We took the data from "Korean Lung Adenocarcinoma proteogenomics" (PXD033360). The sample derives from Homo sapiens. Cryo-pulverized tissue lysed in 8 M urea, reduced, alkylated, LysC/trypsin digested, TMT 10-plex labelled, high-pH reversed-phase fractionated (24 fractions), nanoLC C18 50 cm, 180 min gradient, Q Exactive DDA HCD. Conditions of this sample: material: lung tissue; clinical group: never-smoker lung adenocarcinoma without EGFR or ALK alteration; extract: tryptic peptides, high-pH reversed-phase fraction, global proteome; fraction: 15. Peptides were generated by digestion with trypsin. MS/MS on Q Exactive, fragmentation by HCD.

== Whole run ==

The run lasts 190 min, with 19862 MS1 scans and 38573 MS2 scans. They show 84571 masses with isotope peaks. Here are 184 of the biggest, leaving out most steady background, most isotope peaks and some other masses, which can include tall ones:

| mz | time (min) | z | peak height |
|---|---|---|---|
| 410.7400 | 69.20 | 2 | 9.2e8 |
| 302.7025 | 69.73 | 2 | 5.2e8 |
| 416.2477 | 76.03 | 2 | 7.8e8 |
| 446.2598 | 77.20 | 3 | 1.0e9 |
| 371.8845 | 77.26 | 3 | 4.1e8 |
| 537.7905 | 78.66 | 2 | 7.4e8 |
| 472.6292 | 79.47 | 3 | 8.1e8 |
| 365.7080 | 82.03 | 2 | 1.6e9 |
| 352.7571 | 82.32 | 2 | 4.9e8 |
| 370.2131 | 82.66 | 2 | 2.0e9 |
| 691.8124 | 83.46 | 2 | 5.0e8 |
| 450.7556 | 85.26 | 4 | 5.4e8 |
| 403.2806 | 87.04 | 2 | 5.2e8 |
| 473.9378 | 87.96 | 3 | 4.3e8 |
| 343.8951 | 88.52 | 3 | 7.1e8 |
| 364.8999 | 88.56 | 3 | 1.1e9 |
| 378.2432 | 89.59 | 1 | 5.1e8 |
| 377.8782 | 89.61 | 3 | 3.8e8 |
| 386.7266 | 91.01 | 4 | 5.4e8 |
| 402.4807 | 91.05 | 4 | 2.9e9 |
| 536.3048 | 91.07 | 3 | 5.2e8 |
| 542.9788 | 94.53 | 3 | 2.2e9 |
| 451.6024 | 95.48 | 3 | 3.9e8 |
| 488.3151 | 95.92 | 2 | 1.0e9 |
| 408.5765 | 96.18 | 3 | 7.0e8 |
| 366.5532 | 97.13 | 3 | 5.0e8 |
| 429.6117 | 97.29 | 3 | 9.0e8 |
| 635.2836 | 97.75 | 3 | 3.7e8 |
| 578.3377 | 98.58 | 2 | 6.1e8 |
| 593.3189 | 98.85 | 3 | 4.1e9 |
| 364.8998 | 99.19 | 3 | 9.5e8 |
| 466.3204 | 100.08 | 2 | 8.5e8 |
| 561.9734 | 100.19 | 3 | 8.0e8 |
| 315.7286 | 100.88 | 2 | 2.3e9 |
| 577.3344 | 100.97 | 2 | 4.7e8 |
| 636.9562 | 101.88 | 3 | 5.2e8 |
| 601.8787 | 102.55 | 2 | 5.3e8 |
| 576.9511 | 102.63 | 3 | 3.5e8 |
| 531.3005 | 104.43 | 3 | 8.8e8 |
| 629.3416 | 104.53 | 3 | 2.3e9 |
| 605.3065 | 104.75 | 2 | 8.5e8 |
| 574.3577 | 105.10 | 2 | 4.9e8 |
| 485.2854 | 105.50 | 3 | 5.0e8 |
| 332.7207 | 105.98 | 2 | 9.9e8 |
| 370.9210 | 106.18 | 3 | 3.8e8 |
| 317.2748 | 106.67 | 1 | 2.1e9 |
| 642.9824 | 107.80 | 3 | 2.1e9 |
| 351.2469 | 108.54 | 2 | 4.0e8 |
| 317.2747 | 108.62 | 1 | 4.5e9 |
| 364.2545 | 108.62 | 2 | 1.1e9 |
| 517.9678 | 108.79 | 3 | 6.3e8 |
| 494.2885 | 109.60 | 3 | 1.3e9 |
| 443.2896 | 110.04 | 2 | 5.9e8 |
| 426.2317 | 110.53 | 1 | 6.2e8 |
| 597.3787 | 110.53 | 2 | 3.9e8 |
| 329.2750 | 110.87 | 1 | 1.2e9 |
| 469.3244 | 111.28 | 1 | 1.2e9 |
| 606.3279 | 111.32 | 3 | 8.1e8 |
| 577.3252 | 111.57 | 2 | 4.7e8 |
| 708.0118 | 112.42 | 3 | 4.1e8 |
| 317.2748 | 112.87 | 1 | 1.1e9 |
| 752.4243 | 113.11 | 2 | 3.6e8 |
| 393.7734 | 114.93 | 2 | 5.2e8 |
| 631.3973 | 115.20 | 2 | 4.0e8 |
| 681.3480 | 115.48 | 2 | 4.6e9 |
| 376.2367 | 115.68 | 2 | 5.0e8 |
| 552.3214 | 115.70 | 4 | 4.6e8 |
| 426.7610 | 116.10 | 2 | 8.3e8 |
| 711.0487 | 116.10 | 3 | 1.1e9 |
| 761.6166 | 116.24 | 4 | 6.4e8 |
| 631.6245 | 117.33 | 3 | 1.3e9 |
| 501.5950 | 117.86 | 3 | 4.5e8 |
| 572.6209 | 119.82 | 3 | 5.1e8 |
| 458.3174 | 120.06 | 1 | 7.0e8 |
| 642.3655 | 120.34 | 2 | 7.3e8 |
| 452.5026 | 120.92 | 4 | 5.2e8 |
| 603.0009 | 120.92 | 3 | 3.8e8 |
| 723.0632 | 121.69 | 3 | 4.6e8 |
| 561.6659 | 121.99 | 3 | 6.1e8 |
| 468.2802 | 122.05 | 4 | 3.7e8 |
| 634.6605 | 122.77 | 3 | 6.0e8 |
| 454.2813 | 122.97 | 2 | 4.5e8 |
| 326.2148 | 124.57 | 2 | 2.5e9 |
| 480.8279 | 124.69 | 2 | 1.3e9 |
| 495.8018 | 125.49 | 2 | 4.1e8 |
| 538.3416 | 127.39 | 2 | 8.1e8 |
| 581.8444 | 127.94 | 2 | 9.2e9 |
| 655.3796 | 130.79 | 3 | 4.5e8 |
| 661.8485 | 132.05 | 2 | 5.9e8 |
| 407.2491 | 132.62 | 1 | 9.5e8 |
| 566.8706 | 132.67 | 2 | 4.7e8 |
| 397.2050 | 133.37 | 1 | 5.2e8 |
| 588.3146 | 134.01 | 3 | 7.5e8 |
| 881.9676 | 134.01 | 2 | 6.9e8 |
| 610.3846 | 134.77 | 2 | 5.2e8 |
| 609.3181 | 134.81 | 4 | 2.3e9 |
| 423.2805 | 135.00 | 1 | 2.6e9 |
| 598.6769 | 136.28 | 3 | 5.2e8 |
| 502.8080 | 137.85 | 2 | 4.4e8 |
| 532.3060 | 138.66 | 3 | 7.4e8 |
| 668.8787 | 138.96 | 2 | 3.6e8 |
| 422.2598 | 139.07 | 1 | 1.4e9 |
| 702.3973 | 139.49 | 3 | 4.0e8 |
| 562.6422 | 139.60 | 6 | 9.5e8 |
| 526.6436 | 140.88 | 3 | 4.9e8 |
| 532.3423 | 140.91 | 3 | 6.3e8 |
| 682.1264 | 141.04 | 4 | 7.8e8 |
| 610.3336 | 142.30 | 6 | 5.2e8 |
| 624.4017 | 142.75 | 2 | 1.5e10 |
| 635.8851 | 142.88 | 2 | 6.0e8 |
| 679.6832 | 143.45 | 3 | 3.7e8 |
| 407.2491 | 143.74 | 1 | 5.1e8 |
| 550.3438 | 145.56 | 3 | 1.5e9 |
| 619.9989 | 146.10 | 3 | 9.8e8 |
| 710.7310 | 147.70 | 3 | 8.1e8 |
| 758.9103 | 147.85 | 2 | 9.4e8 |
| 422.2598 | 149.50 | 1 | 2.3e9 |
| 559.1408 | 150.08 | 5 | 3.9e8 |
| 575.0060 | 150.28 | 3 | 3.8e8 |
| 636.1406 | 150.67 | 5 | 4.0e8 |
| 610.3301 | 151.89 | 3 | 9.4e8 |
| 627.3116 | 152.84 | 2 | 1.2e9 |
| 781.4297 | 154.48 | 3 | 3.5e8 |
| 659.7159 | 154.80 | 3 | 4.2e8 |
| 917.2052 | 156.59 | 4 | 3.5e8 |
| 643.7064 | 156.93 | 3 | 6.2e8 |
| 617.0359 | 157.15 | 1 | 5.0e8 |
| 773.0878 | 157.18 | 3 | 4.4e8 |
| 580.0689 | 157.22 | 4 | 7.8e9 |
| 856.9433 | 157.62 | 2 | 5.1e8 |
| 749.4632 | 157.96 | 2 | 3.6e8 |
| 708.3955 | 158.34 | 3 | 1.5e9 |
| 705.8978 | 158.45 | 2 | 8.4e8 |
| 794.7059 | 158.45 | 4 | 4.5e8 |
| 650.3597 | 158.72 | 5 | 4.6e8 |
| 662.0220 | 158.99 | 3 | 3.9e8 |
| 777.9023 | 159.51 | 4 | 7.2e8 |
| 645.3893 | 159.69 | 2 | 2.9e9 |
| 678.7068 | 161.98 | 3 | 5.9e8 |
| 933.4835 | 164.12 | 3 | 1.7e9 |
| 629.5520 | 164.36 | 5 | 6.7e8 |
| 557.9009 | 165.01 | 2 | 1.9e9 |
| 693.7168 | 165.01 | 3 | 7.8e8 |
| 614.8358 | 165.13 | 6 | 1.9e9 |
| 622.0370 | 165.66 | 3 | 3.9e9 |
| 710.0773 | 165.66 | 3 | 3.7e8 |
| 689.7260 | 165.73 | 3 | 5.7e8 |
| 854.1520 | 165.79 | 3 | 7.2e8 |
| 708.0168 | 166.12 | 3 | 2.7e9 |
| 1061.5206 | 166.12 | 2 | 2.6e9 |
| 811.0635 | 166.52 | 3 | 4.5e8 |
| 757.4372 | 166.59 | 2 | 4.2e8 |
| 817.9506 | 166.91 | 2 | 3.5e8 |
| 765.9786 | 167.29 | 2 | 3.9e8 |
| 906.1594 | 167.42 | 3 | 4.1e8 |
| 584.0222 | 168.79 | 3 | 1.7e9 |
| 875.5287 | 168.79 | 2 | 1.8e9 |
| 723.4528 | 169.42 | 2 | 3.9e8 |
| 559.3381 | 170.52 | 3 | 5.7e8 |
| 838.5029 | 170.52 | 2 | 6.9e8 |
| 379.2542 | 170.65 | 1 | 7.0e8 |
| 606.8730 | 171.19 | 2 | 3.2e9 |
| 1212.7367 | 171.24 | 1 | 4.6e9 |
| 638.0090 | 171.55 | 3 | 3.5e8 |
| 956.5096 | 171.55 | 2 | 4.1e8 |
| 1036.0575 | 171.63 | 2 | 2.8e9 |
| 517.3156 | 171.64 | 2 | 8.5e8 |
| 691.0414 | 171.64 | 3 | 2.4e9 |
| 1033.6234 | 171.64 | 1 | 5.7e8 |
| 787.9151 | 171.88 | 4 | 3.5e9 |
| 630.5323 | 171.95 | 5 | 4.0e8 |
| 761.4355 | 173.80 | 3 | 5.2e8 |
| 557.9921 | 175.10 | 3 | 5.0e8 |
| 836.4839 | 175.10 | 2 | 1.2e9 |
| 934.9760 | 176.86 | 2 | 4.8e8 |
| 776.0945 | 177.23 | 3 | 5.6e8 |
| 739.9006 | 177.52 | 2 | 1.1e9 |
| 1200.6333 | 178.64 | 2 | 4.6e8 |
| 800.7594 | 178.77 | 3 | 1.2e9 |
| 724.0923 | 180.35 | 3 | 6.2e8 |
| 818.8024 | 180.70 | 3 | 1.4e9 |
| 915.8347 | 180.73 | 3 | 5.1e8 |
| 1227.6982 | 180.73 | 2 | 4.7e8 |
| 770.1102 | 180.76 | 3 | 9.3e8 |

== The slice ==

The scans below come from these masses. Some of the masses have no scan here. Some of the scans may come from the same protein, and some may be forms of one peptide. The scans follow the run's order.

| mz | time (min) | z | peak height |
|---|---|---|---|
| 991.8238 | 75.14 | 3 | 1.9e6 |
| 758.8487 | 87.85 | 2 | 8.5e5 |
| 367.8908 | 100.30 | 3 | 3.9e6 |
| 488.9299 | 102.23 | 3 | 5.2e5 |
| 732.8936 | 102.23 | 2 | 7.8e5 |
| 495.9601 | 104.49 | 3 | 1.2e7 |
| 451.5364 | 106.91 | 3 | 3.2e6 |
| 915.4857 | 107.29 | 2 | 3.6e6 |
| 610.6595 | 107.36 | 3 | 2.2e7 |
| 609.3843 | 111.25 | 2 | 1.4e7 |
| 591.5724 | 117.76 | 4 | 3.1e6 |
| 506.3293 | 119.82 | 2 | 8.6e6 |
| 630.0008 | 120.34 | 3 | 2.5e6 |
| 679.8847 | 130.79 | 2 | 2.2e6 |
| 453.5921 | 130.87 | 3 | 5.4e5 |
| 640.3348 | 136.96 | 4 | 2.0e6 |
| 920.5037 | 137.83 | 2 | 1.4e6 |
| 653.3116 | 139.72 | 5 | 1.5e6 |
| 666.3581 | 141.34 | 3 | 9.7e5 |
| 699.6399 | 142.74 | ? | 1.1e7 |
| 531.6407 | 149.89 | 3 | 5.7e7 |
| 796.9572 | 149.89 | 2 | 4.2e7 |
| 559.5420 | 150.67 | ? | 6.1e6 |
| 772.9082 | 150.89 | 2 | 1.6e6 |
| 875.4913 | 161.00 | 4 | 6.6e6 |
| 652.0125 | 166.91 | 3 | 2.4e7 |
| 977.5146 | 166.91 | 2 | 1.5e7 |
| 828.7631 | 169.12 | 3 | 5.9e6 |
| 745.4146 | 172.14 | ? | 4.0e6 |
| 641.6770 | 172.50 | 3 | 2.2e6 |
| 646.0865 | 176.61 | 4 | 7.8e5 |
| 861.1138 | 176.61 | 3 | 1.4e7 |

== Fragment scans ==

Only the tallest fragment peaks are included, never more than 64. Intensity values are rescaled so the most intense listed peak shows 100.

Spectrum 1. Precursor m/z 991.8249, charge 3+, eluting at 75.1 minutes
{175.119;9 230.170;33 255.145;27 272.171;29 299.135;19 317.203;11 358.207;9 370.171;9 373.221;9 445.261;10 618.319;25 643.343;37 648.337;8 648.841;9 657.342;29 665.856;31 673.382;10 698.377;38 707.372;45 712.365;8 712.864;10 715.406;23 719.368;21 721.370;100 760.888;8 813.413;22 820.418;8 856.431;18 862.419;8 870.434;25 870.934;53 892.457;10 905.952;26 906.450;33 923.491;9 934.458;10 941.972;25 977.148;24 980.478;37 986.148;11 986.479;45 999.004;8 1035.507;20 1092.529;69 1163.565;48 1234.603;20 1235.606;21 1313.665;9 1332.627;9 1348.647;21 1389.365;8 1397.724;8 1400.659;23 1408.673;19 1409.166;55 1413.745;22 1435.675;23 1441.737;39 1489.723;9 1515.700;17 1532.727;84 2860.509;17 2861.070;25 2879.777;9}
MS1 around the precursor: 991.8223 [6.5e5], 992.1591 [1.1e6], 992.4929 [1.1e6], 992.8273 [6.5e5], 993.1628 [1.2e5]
Sequence: [TMT6plex]-SQNRPQGQSTQPSNAAGTNTTSASTPR
Posterior probability: 99%
Source protein: Ubiquilin-2 (UBQLN2, Q9UHD9)
Fragment annotation:
y1: 175.119
intact tag: 230.170
y2-NH3: 255.145
y2: 272.171
int PSN: 299.135
b1: 317.203
b4²⁺: 358.207
int PSNA: 370.171
y3: 373.221
b2: 445.261
y6: 618.319
b10-H2O²⁺: 648.337
b10-H2O²⁺+i: 648.841
b10²⁺: 657.342
b4-NH3: 698.377
b11-H2O²⁺: 712.365
b11-NH3²⁺: 712.864
b4: 715.406
y7: 719.368
b11²⁺: 721.370
b12-H2O²⁺: 760.888
b13²⁺: 813.413
y8: 820.418
b14²⁺: 870.434
b15²⁺: 905.952
b15²⁺+i: 906.450
b6-NH3: 923.491
y9: 934.458
prec-NH3³⁺: 986.148
y10: 1035.507
y11: 1092.529
y12: 1163.565
y13: 1234.603
y13+i: 1235.606
b10: 1313.665
y14: 1348.647
a11: 1413.745
y15: 1435.675
b11: 1441.737
y16-NH3: 1515.700
y16: 1532.727

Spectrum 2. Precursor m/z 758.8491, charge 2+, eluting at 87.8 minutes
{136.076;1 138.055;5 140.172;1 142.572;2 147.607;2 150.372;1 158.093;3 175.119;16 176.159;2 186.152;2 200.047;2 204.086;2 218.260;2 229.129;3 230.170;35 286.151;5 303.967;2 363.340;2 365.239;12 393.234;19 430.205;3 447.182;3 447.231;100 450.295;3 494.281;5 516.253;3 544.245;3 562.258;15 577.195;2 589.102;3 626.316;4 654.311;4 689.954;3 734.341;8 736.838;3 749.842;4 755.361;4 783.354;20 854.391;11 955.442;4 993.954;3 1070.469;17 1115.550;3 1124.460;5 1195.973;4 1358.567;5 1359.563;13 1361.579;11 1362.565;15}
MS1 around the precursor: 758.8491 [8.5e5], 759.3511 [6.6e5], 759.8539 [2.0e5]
Sequence: [TMT6plex]-YTC[Carbamidomethyl]EATN[Deamidated]GSGAR
Posterior probability: 99%
Source protein: Myosin light chain kinase, smooth muscle (MYLK, Q15746)
Fragment annotation:
imm(Y): 136.076
y1-NH3: 158.093
y1: 175.119
y2-NH3: 229.129
intact tag: 230.170
y3-NH3: 286.151
a1: 365.239
b1: 393.234
y5-NH3: 430.205
y5: 447.231
b2: 494.281
y6-H2O: 544.245
y6: 562.258
a3: 626.316
b3: 654.311
y8: 734.341
prec-H2O²⁺: 749.842
a4: 755.361
b4: 783.354
b5: 854.391
b6: 955.442
b7: 1070.469
y11: 1124.460

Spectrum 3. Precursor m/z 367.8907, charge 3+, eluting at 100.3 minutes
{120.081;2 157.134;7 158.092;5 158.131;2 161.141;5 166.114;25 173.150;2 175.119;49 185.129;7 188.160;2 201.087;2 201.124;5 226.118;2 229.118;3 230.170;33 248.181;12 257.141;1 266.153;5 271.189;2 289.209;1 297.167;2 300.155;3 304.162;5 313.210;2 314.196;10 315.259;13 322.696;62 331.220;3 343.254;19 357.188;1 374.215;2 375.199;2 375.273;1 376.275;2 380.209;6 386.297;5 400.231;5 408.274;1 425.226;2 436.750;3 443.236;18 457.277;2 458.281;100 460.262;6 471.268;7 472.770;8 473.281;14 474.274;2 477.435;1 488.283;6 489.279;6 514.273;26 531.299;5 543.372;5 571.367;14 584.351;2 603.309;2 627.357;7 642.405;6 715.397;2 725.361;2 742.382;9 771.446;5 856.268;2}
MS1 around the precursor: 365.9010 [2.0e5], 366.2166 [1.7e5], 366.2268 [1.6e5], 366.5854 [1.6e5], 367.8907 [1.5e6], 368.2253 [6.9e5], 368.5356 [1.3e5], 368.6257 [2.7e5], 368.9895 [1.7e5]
Sequence: [TMT6plex]-IDLAERR
Posterior probability: 99%
Source protein: Ras-related protein Rab-30 (RAB30, Q15771)
Fragment annotation:
int LA-CO: 157.134
y1-NH3: 158.092
y2²⁺: 166.114
y1: 175.119
int LA: 185.129
int AE: 201.087
int DL-CO: 201.124
int DL: 229.118
intact tag: 230.170
y4²⁺: 266.153
int DLA: 300.155
y2-H2O: 313.210
y2-NH3: 314.196
a1: 315.259
y5²⁺: 322.696
y2: 331.220
b1: 343.254
int AER: 357.188
y6²⁺: 380.209
y3-NH3: 443.236
b2: 458.281
y3: 460.262
y4-NH3: 514.273
y4: 531.299
a3: 543.372
b3: 571.367
y5-NH3: 627.357
b4: 642.405
y6-NH3: 742.382
b5: 771.446

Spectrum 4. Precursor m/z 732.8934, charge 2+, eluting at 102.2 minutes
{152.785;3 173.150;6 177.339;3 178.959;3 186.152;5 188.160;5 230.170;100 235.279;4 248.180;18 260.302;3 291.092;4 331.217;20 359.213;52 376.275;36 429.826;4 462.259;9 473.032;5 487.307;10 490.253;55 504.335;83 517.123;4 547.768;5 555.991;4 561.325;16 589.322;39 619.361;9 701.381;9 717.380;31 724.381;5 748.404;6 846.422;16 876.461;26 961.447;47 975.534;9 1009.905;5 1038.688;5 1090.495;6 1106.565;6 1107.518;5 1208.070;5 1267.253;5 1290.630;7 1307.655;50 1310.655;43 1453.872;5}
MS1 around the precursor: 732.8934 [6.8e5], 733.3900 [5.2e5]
Sequence: [TMT6plex]-EMVQEDQK[TMT6plex]
Posterior probability: 99%
Source protein: ADP-ribosylation factor-binding protein GGA1 (GGA1, Q9UJY5)
Fragment annotation:
intact tag: 230.170
a1: 331.217
b1: 359.213
y1: 376.275
a2: 462.259
y2-NH3: 487.307
b2: 490.253
y2: 504.335
a3: 561.325
b3: 589.322
y3: 619.361
b4: 717.380
prec-NH3²⁺: 724.381
y4: 748.404
b5: 846.422
y5: 876.461
b6: 961.447
y6: 975.534
y7: 1106.565

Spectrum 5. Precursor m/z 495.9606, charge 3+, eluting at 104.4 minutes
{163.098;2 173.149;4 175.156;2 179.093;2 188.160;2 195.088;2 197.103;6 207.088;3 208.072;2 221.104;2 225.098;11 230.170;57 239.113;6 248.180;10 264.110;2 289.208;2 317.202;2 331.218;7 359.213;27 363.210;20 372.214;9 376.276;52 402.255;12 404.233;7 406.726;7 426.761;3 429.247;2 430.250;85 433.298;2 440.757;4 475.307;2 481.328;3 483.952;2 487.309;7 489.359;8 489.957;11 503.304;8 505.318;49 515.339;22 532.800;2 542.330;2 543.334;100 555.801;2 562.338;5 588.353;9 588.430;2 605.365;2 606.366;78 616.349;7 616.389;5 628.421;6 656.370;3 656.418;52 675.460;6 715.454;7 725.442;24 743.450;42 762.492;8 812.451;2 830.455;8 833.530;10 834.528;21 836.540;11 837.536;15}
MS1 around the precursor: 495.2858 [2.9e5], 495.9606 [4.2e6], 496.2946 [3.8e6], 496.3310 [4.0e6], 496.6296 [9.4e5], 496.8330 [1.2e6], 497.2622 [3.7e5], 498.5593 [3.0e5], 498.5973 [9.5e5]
Sequence: [TMT6plex]-EAILSHTEK[TMT6plex]
Posterior probability: 99%
Source protein: Scavenger receptor cysteine-rich type 1 protein M130 (CD163, Q86VB7)
Fragment annotation:
int SH-CO: 197.103
int SH-H2O: 207.088
int HT-H2O: 221.104
int SH: 225.098
intact tag: 230.170
int HT: 239.113
a1: 331.218
b1: 359.213
y4-H2O²⁺: 363.210
y4²⁺: 372.214
y1: 376.276
a2: 402.255
y5-H2O²⁺: 406.726
b2: 430.250
b6²⁺: 440.757
y2-H2O: 487.309
prec-H2O³⁺: 489.957
y2: 505.318
a3: 515.339
b3: 543.334
b8²⁺: 555.801
y3-H2O: 588.353
y3: 606.366
a4: 628.421
b4: 656.418
a5: 715.454
b5-H2O: 725.442
b5: 743.450
y5-H2O: 812.451
y5: 830.455

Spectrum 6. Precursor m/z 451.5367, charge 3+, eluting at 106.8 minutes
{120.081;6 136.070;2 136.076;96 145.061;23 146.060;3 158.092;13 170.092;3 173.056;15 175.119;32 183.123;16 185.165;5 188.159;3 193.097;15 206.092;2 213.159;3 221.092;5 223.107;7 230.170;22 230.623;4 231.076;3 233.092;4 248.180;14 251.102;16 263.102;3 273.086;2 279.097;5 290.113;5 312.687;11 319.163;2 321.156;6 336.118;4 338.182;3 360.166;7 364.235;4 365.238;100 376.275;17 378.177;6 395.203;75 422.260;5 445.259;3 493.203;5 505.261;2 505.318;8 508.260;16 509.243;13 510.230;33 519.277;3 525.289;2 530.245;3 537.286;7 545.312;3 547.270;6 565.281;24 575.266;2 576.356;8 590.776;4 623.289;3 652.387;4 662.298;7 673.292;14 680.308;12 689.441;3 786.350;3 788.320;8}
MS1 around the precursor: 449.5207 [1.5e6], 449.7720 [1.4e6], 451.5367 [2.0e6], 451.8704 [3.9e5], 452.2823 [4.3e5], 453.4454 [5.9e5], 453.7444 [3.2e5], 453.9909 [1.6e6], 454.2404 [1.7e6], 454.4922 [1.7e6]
Sequence: [TMT6plex]-DGYDYDGYR
Posterior probability: 99%
Source protein: Serine/arginine-rich splicing factor 1 (SRSF1, Q07955)
Fragment annotation:
imm(Y): 136.076
int DG-CO: 145.061
y1-NH3: 158.092
int DG: 173.056
y1: 175.119
int GY-CO: 193.097
int GY: 221.092
intact tag: 230.170
int YD-CO: 251.102
int YD: 279.097
y2-NH3: 321.156
int GYD: 336.118
y2: 338.182
y3-NH3: 378.177
y3: 395.203
y4-NH3: 493.203
y4: 510.230
a3: 537.286
b3-H2O: 547.270
b3: 565.281
b4-H2O: 662.298
y5: 673.292
b4: 680.308
y6: 788.320

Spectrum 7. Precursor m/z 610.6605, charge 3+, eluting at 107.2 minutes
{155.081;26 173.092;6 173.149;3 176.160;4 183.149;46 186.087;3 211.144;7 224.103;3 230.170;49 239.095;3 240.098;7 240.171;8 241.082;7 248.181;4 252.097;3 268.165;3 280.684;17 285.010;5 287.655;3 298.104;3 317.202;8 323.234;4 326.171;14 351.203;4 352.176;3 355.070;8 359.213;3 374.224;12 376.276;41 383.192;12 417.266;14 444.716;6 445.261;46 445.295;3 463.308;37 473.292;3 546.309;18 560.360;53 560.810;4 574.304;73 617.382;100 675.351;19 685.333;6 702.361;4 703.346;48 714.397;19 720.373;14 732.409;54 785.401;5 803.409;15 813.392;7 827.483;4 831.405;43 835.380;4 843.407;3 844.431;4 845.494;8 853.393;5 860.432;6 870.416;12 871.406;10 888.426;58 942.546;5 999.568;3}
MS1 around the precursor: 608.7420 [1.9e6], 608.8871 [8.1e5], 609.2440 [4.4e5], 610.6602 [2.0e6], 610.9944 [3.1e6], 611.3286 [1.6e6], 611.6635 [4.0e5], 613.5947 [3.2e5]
Sequence: [TMT6plex]-SGAEEQGPIDGPSK[TMT6plex]
Posterior probability: 99%
Source protein: Trans-Golgi network integral membrane protein 2 (TGOLN2, O43493)
Fragment annotation:
int GP: 155.081
int PI-CO: 183.149
int QG: 186.087
int PI: 211.144
intact tag: 230.170
int GPI: 268.165
y3²⁺: 280.684
b1: 317.202
int PID: 326.171
b2: 374.224
y1: 376.276
int GPID: 383.192
a3: 417.266
b3: 445.261
y2-H2O: 445.295
y2: 463.308
a4: 546.309
y3: 560.360
b4: 574.304
y4: 617.382
a5: 675.351
b5-H2O: 685.333
b5: 703.346
y5-H2O: 714.397
y5: 732.409
a6: 803.409
b6-H2O: 813.392
y6-H2O: 827.483
b6: 831.405
y6: 845.494
a7: 860.432
b7-H2O: 870.416
b7-NH3: 871.406
b7: 888.426
y7: 942.546
y8: 999.568

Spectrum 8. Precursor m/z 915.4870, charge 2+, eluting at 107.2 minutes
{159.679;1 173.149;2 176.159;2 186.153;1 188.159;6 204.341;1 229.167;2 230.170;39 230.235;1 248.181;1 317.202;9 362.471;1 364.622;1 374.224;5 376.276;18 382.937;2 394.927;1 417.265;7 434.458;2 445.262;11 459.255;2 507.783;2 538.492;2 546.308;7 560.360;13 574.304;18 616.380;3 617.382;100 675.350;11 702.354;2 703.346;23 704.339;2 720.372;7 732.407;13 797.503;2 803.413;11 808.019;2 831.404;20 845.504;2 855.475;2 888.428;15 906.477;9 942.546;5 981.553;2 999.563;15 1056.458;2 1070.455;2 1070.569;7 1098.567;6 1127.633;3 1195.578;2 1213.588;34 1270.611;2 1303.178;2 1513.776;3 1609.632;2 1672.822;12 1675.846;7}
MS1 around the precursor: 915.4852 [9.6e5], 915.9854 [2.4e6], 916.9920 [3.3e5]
Same neutral mass as scan 7, in a different charge state and at about the same time. Shared peaks include scan 7's b6, b7, y1, y3, y4, y5, y7 and y8.
Sequence: [TMT6plex]-SGAEEQGPIDGPSK[TMT6plex]
Posterior probability: 99%
Source protein: Trans-Golgi network integral membrane protein 2 (TGOLN2, O43493)
Fragment annotation:
intact tag: 230.170
b1: 317.202
b2: 374.224
y1: 376.276
a3: 417.265
b3: 445.262
a4: 546.308
y3: 560.360
b4: 574.304
y4: 617.382
a5: 675.350
b5: 703.346
y12-NH3²⁺: 720.372
y5: 732.407
a6: 803.413
b6: 831.404
b7: 888.428
prec-H2O²⁺: 906.477
y7: 942.546
y8-H2O: 981.553
y8: 999.563
a9: 1070.569
b9: 1098.567
y9: 1127.633
b10-H2O: 1195.578
b10: 1213.588
b11: 1270.611
y13: 1513.776

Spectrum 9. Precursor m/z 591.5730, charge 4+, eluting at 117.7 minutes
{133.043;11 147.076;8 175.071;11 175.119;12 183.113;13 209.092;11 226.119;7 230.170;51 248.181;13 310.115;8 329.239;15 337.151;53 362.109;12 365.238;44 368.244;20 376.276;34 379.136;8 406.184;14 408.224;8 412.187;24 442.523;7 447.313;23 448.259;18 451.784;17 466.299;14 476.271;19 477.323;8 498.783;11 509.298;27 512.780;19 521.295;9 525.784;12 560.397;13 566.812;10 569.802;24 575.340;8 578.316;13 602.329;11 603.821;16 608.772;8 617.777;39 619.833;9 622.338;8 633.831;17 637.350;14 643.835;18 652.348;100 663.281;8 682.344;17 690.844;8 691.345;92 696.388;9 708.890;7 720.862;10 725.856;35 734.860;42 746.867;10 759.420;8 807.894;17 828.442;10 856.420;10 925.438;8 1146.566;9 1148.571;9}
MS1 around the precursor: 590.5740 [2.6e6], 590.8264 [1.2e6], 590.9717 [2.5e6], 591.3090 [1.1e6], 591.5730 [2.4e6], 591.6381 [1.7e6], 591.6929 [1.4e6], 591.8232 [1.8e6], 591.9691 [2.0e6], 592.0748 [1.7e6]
Sequence: [TMT6plex]-EPQVYTLPPSREEMTK[TMT6plex]
Posterior probability: 90%
Source protein: Immunoglobulin heavy constant gamma 3 (IGHG3, P01860) (or a close relative)
Fragment annotation:
intact tag: 230.170
y1: 376.276
y2: 477.323
y8²⁺: 603.821
y9-NH3²⁺: 643.835
y9²⁺: 652.348
y10²⁺: 708.890
y11²⁺: 759.420
b5-H2O: 828.442

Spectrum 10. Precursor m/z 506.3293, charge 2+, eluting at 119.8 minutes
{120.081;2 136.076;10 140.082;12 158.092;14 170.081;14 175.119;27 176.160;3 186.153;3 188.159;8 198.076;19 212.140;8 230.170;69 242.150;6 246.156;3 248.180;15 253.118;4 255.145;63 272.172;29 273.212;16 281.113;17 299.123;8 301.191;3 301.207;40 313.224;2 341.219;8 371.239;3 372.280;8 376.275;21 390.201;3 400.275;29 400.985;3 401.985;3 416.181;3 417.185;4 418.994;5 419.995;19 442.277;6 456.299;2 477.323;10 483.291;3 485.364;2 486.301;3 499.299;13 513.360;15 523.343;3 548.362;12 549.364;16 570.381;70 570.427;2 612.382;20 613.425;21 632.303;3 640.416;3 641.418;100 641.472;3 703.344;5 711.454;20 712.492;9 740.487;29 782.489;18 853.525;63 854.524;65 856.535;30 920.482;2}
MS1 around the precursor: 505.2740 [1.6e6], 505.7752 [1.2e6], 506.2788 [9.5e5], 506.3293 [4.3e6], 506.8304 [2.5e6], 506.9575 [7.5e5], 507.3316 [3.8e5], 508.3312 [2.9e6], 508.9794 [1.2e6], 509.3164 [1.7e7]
Sequence: [TMT6plex]-AVLGAVPR
Posterior probability: 99%
Source protein: Alpha-N-acetylglucosaminidase (NAGLU, P54802)
Fragment annotation:
y1-NH3: 158.092
y1: 175.119
intact tag: 230.170
int LGA: 242.150
y2-NH3: 255.145
y2: 272.172
a1: 273.212
b1: 301.207
int VLGA: 341.219
y3: 371.239
a2: 372.280
b2: 400.275
y4: 442.277
a3: 485.364
y5: 499.299
b3: 513.360
b4: 570.381
y6: 612.382
a5: 613.425
b5: 641.418
y7: 711.454
a6: 712.492
b6: 740.487

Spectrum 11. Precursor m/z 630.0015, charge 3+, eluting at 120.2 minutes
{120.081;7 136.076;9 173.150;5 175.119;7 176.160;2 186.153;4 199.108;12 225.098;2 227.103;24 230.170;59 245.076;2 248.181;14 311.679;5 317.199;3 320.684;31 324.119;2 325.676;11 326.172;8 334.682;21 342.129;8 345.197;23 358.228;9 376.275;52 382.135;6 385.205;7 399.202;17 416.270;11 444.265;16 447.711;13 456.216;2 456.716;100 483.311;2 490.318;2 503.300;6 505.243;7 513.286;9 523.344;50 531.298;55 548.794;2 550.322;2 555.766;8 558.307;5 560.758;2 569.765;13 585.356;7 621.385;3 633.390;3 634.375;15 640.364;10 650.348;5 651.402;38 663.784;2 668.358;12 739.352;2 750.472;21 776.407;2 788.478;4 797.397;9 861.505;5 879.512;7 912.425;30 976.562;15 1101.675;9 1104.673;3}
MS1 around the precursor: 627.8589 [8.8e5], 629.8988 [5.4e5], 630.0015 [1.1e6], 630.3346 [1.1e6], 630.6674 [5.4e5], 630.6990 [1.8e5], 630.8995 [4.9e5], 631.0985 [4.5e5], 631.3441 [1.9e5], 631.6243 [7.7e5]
Sequence: [TMT6plex]-DVSHEDPEVQFK[TMT6plex]
Posterior probability: 99%
Source protein: Immunoglobulin heavy constant gamma 3 (IGHG3, P01860)
Fragment annotation:
imm(F): 120.081
int PE-CO: 199.108
int SH: 225.098
int PE: 227.103
intact tag: 230.170
int ED: 245.076
a1: 317.199
int EDP-H2O: 324.119
b4-H2O²⁺: 325.676
int PEV: 326.172
b4²⁺: 334.682
int EDP: 342.129
b1: 345.197
y1: 376.275
int HED: 382.135
b5²⁺: 399.202
a2: 416.270
b2: 444.265
b6-H2O²⁺: 447.711
b6²⁺: 456.716
a3: 503.300
b7²⁺: 505.243
b3-H2O: 513.286
y2: 523.344
b3: 531.298
b8-H2O²⁺: 560.758
b8²⁺: 569.765
y3-H2O: 633.390
y3-NH3: 634.375
a4: 640.364
b4-H2O: 650.348
y3: 651.402
b4: 668.358
y4: 750.472
b5: 797.397
y5-H2O: 861.505
y5: 879.512
b6: 912.425
y6: 976.562

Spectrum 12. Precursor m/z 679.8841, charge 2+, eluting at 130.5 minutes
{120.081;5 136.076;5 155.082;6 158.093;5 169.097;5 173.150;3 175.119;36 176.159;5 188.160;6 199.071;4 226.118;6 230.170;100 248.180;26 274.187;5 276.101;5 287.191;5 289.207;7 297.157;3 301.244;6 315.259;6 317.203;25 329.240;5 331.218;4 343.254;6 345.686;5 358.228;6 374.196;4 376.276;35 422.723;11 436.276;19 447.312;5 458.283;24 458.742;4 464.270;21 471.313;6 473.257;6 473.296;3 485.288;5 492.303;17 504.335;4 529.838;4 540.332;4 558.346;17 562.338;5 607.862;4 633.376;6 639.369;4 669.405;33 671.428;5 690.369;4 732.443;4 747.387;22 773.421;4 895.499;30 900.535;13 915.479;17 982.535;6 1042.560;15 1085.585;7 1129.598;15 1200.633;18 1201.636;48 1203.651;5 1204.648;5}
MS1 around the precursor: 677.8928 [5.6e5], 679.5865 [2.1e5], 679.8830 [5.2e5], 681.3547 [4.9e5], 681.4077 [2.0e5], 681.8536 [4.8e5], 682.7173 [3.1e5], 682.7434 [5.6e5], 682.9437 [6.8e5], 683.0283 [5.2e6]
Sequence: [TMT6plex]-SFPEGPAVAVR
Posterior probability: 99%
Source protein: Transmembrane protease serine 4 (TMPRSS4, Q9NRS4)
Fragment annotation:
imm(F): 120.081
y1-NH3: 158.093
y1: 175.119
int GPA: 226.118
intact tag: 230.170
y2: 274.187
a1: 289.207
b1: 317.203
a2: 436.276
b2: 464.270
y7: 669.405
b4: 690.369
b5: 747.387
y9: 895.499
b7: 915.479
y10: 1042.560
b9: 1085.585

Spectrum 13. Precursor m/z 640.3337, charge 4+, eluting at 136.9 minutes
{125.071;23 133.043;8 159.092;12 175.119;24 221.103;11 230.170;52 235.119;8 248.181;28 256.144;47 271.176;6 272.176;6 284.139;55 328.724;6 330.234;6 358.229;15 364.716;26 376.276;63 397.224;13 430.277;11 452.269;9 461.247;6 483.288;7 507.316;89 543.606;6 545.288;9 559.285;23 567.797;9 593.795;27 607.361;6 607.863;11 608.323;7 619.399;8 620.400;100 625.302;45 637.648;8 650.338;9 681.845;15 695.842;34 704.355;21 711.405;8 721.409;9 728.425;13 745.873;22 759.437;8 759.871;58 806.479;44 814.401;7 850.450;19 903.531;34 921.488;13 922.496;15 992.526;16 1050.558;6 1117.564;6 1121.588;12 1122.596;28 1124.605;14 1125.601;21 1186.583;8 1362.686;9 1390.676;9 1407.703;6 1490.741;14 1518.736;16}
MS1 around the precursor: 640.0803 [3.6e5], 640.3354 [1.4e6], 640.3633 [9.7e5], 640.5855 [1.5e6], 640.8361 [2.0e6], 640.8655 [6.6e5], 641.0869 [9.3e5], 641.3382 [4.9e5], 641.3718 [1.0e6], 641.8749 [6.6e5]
Sequence: [TMT6plex]-NRLDC[Carbamidomethyl]TQC[Carbamidomethyl]LQHPWLMK[TMT6plex]
Posterior probability: 99%
Source protein: Myosin light chain kinase, smooth muscle (MYLK, Q15746)
Fragment annotation:
imm(C(cam)): 133.043
imm(W): 159.092
intact tag: 230.170
int HP: 235.119
int PW-CO: 256.144
int PW: 284.139
b4²⁺: 364.716
y1: 376.276
int PWL: 397.224
y5²⁺: 452.269
b2-NH3: 483.288
y2: 507.316
b7²⁺: 559.285
y3: 620.400
b9²⁺: 695.842
b4-NH3: 711.405
b4: 728.425
b10²⁺: 759.871
y4: 806.479
y5: 903.531
b7: 1117.564
a9: 1362.686
b9: 1390.676
a10: 1490.741
b10: 1518.736

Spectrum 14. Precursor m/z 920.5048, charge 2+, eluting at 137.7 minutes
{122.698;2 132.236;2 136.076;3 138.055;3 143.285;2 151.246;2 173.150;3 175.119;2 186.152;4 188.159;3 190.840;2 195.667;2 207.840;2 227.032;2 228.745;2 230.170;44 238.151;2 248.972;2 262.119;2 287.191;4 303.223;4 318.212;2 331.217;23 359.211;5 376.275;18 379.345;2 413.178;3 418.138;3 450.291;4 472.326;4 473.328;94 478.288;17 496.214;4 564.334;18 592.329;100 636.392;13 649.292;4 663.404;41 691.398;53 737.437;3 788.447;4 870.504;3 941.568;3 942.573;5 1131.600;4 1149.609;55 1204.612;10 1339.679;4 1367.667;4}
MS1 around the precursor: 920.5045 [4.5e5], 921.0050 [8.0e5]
Sequence: [TMT6plex]-TFNVPGSGNTYPK[TMT6plex]
Posterior probability: 99%
Source protein: PAT complex subunit CCDC47 (CCDC47, Q96A33)
Fragment annotation:
imm(Y): 136.076
intact tag: 230.170
int FN: 262.119
a1: 303.223
b1: 331.217
y1: 376.275
int PGSGN: 413.178
a2: 450.291
y2: 473.328
b2: 478.288
a3: 564.334
b3: 592.329
y3: 636.392
a4: 663.404
b4: 691.398
y4: 737.437
b5: 788.447
y9-H2O: 1131.600
y9: 1149.609
b10: 1204.612
a11: 1339.679
b11: 1367.667

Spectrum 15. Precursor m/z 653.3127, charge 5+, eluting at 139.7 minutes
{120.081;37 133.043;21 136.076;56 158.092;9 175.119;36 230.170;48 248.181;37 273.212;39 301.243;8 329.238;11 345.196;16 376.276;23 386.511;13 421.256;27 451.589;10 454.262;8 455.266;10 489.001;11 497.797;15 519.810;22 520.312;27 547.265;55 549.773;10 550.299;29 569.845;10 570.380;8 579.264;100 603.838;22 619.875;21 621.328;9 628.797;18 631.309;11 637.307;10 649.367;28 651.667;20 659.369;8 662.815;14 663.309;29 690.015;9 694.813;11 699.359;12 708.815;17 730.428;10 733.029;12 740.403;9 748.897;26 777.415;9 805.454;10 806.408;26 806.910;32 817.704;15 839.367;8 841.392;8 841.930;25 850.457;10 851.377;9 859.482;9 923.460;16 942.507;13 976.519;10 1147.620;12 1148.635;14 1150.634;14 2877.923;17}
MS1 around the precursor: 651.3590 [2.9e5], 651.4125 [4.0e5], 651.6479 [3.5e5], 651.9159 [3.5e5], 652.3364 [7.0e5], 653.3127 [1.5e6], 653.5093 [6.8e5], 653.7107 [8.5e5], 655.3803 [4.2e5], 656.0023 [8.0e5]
Sequence: [TMT6plex]-DHM[Oxidation]REAGDVC[Carbamidomethyl]YADVYRDGTGVVEFVR with an M+1 precursor
Posterior probability: 98%
Source protein: Serine/arginine-rich splicing factor 1 (SRSF1, Q07955)
Fragment annotation:
imm(F): 120.081
imm(C(cam)): 133.043
imm(Y): 136.076
y1-NH3: 158.092
y1: 175.119
intact tag: 230.170
b1: 345.196
b8³⁺: 386.511
y3: 421.256
a2: 454.262
y4: 550.299
b8²⁺: 579.264
b9²⁺: 628.797
y5: 649.367
y12²⁺: 699.359
b10²⁺: 708.815
y6-H2O: 730.428
y13²⁺: 748.897
y7: 805.454
y14²⁺: 806.408
y14²⁺+i: 806.910
y15²⁺: 841.930
y16²⁺: 923.460

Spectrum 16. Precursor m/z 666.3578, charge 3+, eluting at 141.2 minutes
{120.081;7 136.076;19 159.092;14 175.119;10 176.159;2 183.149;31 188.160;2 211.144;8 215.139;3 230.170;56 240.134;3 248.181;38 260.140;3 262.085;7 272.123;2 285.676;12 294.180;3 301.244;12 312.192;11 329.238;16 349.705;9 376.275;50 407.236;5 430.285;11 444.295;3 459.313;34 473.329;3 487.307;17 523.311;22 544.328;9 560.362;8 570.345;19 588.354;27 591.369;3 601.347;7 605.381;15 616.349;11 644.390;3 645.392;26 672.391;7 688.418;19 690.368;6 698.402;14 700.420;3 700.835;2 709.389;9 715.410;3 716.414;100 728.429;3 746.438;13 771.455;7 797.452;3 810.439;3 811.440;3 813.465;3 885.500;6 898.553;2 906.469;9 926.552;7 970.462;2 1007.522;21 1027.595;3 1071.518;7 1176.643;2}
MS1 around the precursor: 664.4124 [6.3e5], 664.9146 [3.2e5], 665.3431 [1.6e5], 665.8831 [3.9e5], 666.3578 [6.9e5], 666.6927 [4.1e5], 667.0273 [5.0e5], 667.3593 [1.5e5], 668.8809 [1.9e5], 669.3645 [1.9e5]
Sequence: [TMT6plex]-VTGTQPITC[Carbamidomethyl]TWM[Oxidation]K[TMT6plex]
Posterior probability: 99%
Source protein: Myosin light chain kinase, smooth muscle (MYLK, Q15746)
Fragment annotation:
imm(W): 159.092
int PI-CO: 183.149
int PI: 211.144
int IT: 215.139
intact tag: 230.170
int TC[Carbamidomethyl]: 262.085
int PIT-H2O: 294.180
a1: 301.244
int PIT: 312.192
b1: 329.238
y1: 376.275
b2: 430.285
a3: 459.313
b3: 487.307
y2: 523.311
a4: 560.362
b4-H2O: 570.345
b4: 588.354
y3-CH4SO: 645.392
a5: 688.418
b5-H2O: 698.402
y3: 709.389
b5: 716.414
y4-CH4SO: 746.438
y4: 810.439
b6: 813.465
a7: 898.553
y5-CH4SO: 906.469
b7: 926.552
y5: 970.462
y6-CH4SO: 1007.522
b8: 1027.595
y6: 1071.518

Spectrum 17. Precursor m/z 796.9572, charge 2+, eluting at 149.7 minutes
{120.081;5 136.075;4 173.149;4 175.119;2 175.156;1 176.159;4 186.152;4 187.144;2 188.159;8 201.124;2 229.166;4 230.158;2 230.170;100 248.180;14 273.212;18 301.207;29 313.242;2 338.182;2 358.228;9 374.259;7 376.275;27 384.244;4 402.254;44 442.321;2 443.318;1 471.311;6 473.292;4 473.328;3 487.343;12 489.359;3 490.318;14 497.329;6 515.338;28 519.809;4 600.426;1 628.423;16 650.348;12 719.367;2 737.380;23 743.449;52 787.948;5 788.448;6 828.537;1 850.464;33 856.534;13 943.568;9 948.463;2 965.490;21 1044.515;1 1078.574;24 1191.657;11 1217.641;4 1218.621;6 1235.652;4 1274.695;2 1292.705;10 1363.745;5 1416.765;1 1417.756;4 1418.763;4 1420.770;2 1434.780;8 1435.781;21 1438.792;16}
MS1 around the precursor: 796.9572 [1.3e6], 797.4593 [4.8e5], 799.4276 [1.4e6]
Sequence: [TMT6plex]-ATILDLSC[Carbamidomethyl]NK[TMT6plex]
Posterior probability: 99%
Source protein: Leucine-rich repeat-containing protein 59 (LRRC59, Q96AG4)
Fragment annotation:
int LS: 201.124
intact tag: 230.170
a1: 273.212
b1: 301.207
a2: 374.259
y1: 376.275
b2-H2O: 384.244
b2: 402.254
y2-NH3: 473.292
a3: 487.343
y2: 490.318
b3-H2O: 497.329
b3: 515.338
a4: 600.426
b4: 628.423
y3: 650.348
y4-H2O: 719.367
y4: 737.380
b5: 743.449
prec-H2O²⁺: 787.948
prec-NH3²⁺: 788.448
a6: 828.537
y5: 850.464
b6: 856.534
b7: 943.568
y6-NH3: 948.463
y6: 965.490
y7: 1078.574
y8: 1191.657
b9: 1217.641
y9-H2O: 1274.695
y9: 1292.705

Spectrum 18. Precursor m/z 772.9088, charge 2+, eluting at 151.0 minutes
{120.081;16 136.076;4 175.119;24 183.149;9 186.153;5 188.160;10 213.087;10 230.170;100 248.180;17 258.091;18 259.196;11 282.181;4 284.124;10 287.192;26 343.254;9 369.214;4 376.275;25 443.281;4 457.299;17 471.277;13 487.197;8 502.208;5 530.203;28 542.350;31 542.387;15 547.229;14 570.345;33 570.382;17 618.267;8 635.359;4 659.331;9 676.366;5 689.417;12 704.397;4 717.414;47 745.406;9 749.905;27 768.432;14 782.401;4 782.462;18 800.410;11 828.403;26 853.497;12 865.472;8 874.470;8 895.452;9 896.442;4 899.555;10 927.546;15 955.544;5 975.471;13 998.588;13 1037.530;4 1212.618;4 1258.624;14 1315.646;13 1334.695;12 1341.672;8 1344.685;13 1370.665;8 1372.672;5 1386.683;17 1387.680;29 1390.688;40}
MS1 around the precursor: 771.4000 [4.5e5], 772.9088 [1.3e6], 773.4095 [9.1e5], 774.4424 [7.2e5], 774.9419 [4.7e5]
Sequence: [TMT6plex]-GPSVFPLAPC[Carbamidomethyl]S[Formyl]R
Posterior probability: 90%
Source protein: Immunoglobulin heavy constant gamma 3 (IGHG3, P01860) (or a close relative)
Fragment annotation:
imm(F): 120.081
y1: 175.119
intact tag: 230.170
a1: 259.196
int PLA: 282.181
b1: 287.192
a3: 443.281
b3: 471.277
y4-NH3: 530.203
a4: 542.350
y4: 547.229
b4: 570.345
y5: 618.267
a5: 689.417
b5: 717.414
y7: 828.403
a7: 899.555
b7: 927.546
y8: 975.471
b8: 998.588
y11: 1258.624

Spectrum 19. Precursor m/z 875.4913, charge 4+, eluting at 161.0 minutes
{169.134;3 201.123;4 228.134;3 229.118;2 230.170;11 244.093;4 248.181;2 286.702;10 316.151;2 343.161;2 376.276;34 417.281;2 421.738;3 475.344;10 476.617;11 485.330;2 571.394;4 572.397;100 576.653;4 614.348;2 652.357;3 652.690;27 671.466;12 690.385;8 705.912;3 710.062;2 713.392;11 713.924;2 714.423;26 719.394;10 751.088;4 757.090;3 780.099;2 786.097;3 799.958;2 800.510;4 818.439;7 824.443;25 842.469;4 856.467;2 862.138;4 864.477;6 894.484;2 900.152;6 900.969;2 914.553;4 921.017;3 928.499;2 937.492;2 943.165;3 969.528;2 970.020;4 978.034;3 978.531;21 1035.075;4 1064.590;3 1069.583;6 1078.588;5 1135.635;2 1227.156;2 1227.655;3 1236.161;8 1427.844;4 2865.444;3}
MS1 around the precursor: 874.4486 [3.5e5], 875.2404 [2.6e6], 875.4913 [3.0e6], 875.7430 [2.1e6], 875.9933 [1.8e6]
Sequence: [TMT6plex]-GGNLRDK[TMT6plex]LDGNELDLSLSDLNEVPVK[TMT6plex] with an M+1 precursor
Posterior probability: 99%
Source protein: Leucine-rich repeat-containing protein 59 (LRRC59, Q96AG4)
Fragment annotation:
int LS: 201.123
int NL: 228.134
int LD: 229.118
intact tag: 230.170
int NE: 244.093
y3²⁺: 286.702
int DLS: 316.151
int DLN: 343.161
y1: 376.276
b6²⁺: 421.738
y2: 475.344
b9³⁺: 476.617
y3: 572.397
b12³⁺: 576.653
b13³⁺: 614.348
b14³⁺: 652.690
y4: 671.466
b15³⁺: 690.385
b9-NH3²⁺: 705.912
b9²⁺: 714.423
b16³⁺: 719.394
b17³⁺: 757.090
b18³⁺: 786.097
b11²⁺: 799.958
y5: 800.510
b19³⁺: 824.443
b6: 842.469
b20³⁺: 862.138
b12²⁺: 864.477
b21³⁺: 900.152
y6: 914.553
b13²⁺: 921.017
b22³⁺: 943.165
b14-H2O²⁺: 969.528
b14-NH3²⁺: 970.020
b14²⁺: 978.531
b15²⁺: 1035.075
b16-H2O²⁺: 1069.583
b16²⁺: 1078.588
b19-H2O²⁺: 1227.156
b19-NH3²⁺: 1227.655
b19²⁺: 1236.161
b9: 1427.844

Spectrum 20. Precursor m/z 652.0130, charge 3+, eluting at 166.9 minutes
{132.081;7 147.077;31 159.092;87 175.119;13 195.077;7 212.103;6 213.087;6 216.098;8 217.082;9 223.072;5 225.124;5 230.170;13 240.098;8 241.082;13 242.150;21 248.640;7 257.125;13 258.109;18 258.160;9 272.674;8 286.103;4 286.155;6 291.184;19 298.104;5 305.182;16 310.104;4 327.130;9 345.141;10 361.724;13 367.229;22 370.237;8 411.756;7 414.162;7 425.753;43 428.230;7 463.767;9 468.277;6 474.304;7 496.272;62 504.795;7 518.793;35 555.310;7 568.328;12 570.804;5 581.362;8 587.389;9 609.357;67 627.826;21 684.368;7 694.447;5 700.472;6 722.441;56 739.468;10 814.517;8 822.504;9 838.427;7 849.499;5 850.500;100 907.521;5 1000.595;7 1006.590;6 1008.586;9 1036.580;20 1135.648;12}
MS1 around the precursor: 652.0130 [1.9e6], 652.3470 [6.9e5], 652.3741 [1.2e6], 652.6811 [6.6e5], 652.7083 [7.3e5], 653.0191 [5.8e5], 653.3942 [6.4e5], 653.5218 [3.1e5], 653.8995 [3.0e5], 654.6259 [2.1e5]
Sequence: [TMT6plex]-HEILQWVLQTDSQQ
Posterior probability: 99%
Source protein: Leucine-rich repeat-containing protein 59 (LRRC59, Q96AG4)
Fragment annotation:
y1: 147.077
imm(W): 159.092
int SQ: 216.098
int TD: 217.082
intact tag: 230.170
int LQ: 242.150
b2²⁺: 248.640
y2-H2O: 257.125
y2-NH3: 258.109
int WV-CO: 258.160
int WV: 286.155
b3²⁺: 305.182
y3-NH3: 345.141
b4²⁺: 361.724
b1: 367.229
b5²⁺: 425.753
int LQW: 428.230
a2: 468.277
b2: 496.272
b6²⁺: 518.793
b7²⁺: 568.328
a3: 581.362
b3: 609.357
a4: 694.447
b4: 722.441
a5: 822.504
b5: 850.500
a6: 1008.586
b6: 1036.580
b7: 1135.648

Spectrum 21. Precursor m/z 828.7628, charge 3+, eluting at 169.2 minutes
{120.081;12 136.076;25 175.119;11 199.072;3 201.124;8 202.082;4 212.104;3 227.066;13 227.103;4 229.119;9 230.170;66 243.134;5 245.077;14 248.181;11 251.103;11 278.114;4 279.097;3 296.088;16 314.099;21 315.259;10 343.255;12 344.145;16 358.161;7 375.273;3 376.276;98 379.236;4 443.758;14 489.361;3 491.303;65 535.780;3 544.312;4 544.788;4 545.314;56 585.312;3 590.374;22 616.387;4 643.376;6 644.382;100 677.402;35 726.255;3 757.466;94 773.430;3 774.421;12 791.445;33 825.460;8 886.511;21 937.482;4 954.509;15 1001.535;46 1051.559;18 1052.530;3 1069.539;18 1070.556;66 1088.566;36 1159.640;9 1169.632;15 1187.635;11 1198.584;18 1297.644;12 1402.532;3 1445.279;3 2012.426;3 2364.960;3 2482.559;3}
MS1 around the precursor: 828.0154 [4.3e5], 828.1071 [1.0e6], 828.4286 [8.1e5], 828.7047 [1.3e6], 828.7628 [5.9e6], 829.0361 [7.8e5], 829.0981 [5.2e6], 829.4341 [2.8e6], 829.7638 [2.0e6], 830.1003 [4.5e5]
Sequence: [TMT6plex]-ISDVIEDSVVEDYNSVDK[TMT6plex]
Posterior probability: 99%
Source protein: Pogo transposable element with ZNF domain (POGZ, Q7Z3K3)
Fragment annotation:
imm(Y): 136.076
int VE-CO: 201.124
int NS: 202.082
int ED-H2O: 227.066
int VE: 229.119
intact tag: 230.170
int IE: 243.134
int ED: 245.077
int DY-CO: 251.103
int YN: 278.114
int DY: 279.097
a1: 315.259
b1: 343.255
int VED: 344.145
int IED: 358.161
y1: 376.276
y2: 491.303
b3: 545.314
y3: 590.374
a4: 616.387
b4: 644.382
y4: 677.402
b5: 757.466
y5-H2O: 773.430
y5-NH3: 774.421
y5: 791.445
b6: 886.511
y6-NH3: 937.482
y6: 954.509
b7: 1001.535
y7: 1069.539
b8-H2O: 1070.556
b8: 1088.566
a9: 1159.640
b9-H2O: 1169.632
b9: 1187.635
y8: 1198.584
y9: 1297.644

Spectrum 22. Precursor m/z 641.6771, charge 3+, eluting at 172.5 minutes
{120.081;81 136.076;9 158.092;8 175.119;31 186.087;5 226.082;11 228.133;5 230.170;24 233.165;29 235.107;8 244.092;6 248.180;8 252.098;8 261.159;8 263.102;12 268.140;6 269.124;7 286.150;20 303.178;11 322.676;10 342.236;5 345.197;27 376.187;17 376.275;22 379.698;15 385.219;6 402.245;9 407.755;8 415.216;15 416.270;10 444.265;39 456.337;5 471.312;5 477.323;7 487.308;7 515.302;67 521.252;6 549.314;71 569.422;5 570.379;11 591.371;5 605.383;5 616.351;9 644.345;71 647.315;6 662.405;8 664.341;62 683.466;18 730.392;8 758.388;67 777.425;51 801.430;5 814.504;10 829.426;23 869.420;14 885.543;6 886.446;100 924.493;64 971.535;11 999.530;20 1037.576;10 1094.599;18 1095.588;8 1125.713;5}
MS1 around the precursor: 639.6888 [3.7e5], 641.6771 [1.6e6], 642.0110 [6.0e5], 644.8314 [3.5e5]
Sequence: [TMT6plex]-DVAENAGLFIDFVQR
Posterior probability: 99%
Source protein: Pogo transposable element with ZNF domain (POGZ, Q7Z3K3)
Fragment annotation:
imm(F): 120.081
y1-NH3: 158.092
y1: 175.119
int NA: 186.087
int EN-H2O: 226.082
int VQ: 228.133
intact tag: 230.170
int LF-CO: 233.165
int DF-CO: 235.107
int EN: 244.092
int LF: 261.159
int DF: 263.102
y2-NH3: 286.150
y2: 303.178
b1: 345.197
int FID: 376.187
y3-NH3: 385.219
y3: 402.245
a2: 416.270
b2: 444.265
a3: 487.308
b3: 515.302
y4: 549.314
a4: 616.351
b4: 644.345
y5-NH3: 647.315
y5: 664.341
a5: 730.392
b5: 758.388
y6: 777.425
a6: 801.430
b6: 829.426
b7-NH3: 869.420
b7: 886.446
y7: 924.493
a8: 971.535
b8: 999.530
y8: 1037.576
y9: 1094.599

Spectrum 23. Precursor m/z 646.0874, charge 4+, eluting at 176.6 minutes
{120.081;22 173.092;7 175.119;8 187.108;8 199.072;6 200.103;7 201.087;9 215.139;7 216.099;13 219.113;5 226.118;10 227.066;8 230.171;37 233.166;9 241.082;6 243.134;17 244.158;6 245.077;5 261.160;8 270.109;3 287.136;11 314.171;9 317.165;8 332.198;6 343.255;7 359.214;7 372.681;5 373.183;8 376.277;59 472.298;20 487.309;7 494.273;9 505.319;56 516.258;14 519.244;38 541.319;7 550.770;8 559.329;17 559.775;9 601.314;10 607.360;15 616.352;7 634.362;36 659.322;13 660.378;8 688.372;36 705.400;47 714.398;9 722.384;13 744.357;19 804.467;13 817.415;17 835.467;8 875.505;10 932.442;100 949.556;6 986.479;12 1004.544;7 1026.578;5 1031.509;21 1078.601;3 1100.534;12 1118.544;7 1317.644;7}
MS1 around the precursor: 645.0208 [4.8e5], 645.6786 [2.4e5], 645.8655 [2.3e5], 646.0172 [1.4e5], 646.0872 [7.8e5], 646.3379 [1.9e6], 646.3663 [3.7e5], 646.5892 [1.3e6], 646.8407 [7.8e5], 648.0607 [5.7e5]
Sequence: [TMT6plex]-LESEEDVSQAFLEAVAEEK[TMT6plex]
Posterior probability: 99%
Source protein: Myosin light chain kinase, smooth muscle (MYLK, Q15746)
Fragment annotation:
imm(F): 120.081
int EA-CO: 173.092
int VS: 187.108
int QA: 200.103
int EA: 201.087
int LE-CO: 215.139
int SQ: 216.099
int AF: 219.113
int ED-H2O: 227.066
intact tag: 230.171
int FL-CO: 233.166
int LE: 243.134
y2-H2O²⁺: 244.158
int ED: 245.077
int FL: 261.160
int SQA: 287.136
int LEA: 314.171
int AFL: 332.198
b1: 343.255
y1: 376.277
b2: 472.298
y2-H2O: 487.309
y2: 505.319
b3-H2O: 541.319
b3: 559.329
y3-H2O: 616.352
y3: 634.362
a4: 660.378
b4: 688.372
y4: 705.400
y5: 804.467
b5: 817.415
y6: 875.505
b6: 932.442
y7: 1004.544
b7: 1031.509
b8-H2O: 1100.534
b8: 1118.544
b10: 1317.644

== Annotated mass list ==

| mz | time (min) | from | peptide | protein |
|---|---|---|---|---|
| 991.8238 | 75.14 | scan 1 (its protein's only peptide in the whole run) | [TMT6plex]-SQNRPQGQSTQPSNAAGTNTTSASTPR | UBQLN2 (rests on one peptide) |
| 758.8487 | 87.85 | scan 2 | [TMT6plex]-YTC[Carbamidomethyl]EATN[Deamidated]GSGAR | MYLK |
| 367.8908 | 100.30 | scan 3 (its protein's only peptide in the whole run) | [TMT6plex]-IDLAERR | RAB30 (rests on one peptide) |
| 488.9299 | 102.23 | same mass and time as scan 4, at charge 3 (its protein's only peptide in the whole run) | [TMT6plex]-EMVQEDQK[TMT6plex] | GGA1 (rests on one peptide) |
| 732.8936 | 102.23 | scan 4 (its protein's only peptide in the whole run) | [TMT6plex]-EMVQEDQK[TMT6plex] | GGA1 (rests on one peptide) |
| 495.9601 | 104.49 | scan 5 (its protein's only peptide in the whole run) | [TMT6plex]-EAILSHTEK[TMT6plex] | CD163 (rests on one peptide) |
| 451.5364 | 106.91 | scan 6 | [TMT6plex]-DGYDYDGYR | SRSF1 |
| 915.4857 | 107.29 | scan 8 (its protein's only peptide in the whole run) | [TMT6plex]-SGAEEQGPIDGPSK[TMT6plex] | TGOLN2 (rests on one peptide) |
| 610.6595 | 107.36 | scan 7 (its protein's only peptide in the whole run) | [TMT6plex]-SGAEEQGPIDGPSK[TMT6plex] | TGOLN2 (rests on one peptide) |
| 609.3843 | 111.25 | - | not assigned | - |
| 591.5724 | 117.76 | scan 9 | [TMT6plex]-EPQVYTLPPSREEMTK[TMT6plex] | IGHG3 (or a close relative) |
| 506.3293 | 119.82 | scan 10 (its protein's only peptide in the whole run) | [TMT6plex]-AVLGAVPR | NAGLU (rests on one peptide) |
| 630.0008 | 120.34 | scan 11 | [TMT6plex]-DVSHEDPEVQFK[TMT6plex] | IGHG3 |
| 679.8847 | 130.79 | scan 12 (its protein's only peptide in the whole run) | [TMT6plex]-SFPEGPAVAVR | TMPRSS4 (rests on one peptide) |
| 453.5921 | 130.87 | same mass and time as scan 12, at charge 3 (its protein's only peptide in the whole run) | [TMT6plex]-SFPEGPAVAVR | TMPRSS4 (rests on one peptide) |
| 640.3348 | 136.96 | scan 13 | [TMT6plex]-NRLDC[Carbamidomethyl]TQC[Carbamidomethyl]LQHPWLMK[TMT6plex] | MYLK |
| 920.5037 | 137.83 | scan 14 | [TMT6plex]-TFNVPGSGNTYPK[TMT6plex] | CCDC47 |
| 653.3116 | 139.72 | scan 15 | [TMT6plex]-DHM[Oxidation]REAGDVC[Carbamidomethyl]YADVYRDGTGVVEFVR with an M+1 precursor | SRSF1 |
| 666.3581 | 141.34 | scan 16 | [TMT6plex]-VTGTQPITC[Carbamidomethyl]TWM[Oxidation]K[TMT6plex] | MYLK |
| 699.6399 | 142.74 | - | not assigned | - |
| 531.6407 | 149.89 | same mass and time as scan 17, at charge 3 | [TMT6plex]-ATILDLSC[Carbamidomethyl]NK[TMT6plex] | LRRC59 |
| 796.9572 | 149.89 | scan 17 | [TMT6plex]-ATILDLSC[Carbamidomethyl]NK[TMT6plex] | LRRC59 |
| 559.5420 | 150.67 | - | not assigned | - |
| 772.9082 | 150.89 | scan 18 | [TMT6plex]-GPSVFPLAPC[Carbamidomethyl]S[Formyl]R | IGHG3 (or a close relative) |
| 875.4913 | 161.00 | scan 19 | [TMT6plex]-GGNLRDK[TMT6plex]LDGNELDLSLSDLNEVPVK[TMT6plex] with an M+1 precursor | LRRC59 |
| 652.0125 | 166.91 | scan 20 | [TMT6plex]-HEILQWVLQTDSQQ | LRRC59 |
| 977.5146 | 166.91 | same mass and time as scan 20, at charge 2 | [TMT6plex]-HEILQWVLQTDSQQ | LRRC59 |
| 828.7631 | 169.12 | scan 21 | [TMT6plex]-ISDVIEDSVVEDYNSVDK[TMT6plex] | POGZ |
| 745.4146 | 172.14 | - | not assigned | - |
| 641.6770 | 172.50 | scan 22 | [TMT6plex]-DVAENAGLFIDFVQR | POGZ |
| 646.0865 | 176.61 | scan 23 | [TMT6plex]-LESEEDVSQAFLEAVAEEK[TMT6plex] | MYLK |
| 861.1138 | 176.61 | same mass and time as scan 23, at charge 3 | [TMT6plex]-LESEEDVSQAFLEAVAEEK[TMT6plex] | MYLK |

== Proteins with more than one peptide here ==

- Scans 2, 13, 16 and 23: 4 peptides of Myosin light chain kinase, smooth muscle (MYLK, Q15746). These scans cover residues 104-115, 1261-1273, 1706-1721 and 1786-1804 of its 1914 residues.
- Scans 6 and 15: 2 peptides of Serine/arginine-rich splicing factor 1 (SRSF1, Q07955). These scans cover residues 75-83 and 139-164 of its 248 residues.
- Scans 9, 11 and 18: 3 peptides of Immunoglobulin heavy constant gamma 3 (IGHG3, P01860). These scans cover residues 5-16, 195-206 and 275-290 of its 446 residues. 2 of the peptides could also come from a close relative.
- Scans 17, 19 and 20: 3 peptides of Leucine-rich repeat-containing protein 59 (LRRC59, Q96AG4). These scans cover residues 8-33, 41-50 and 294-307 of its 307 residues.
- Scans 21 and 22: 2 peptides of Pogo transposable element with ZNF domain (POGZ, Q7Z3K3). These scans cover residues 21-38 and 1096-1110 of its 1410 residues.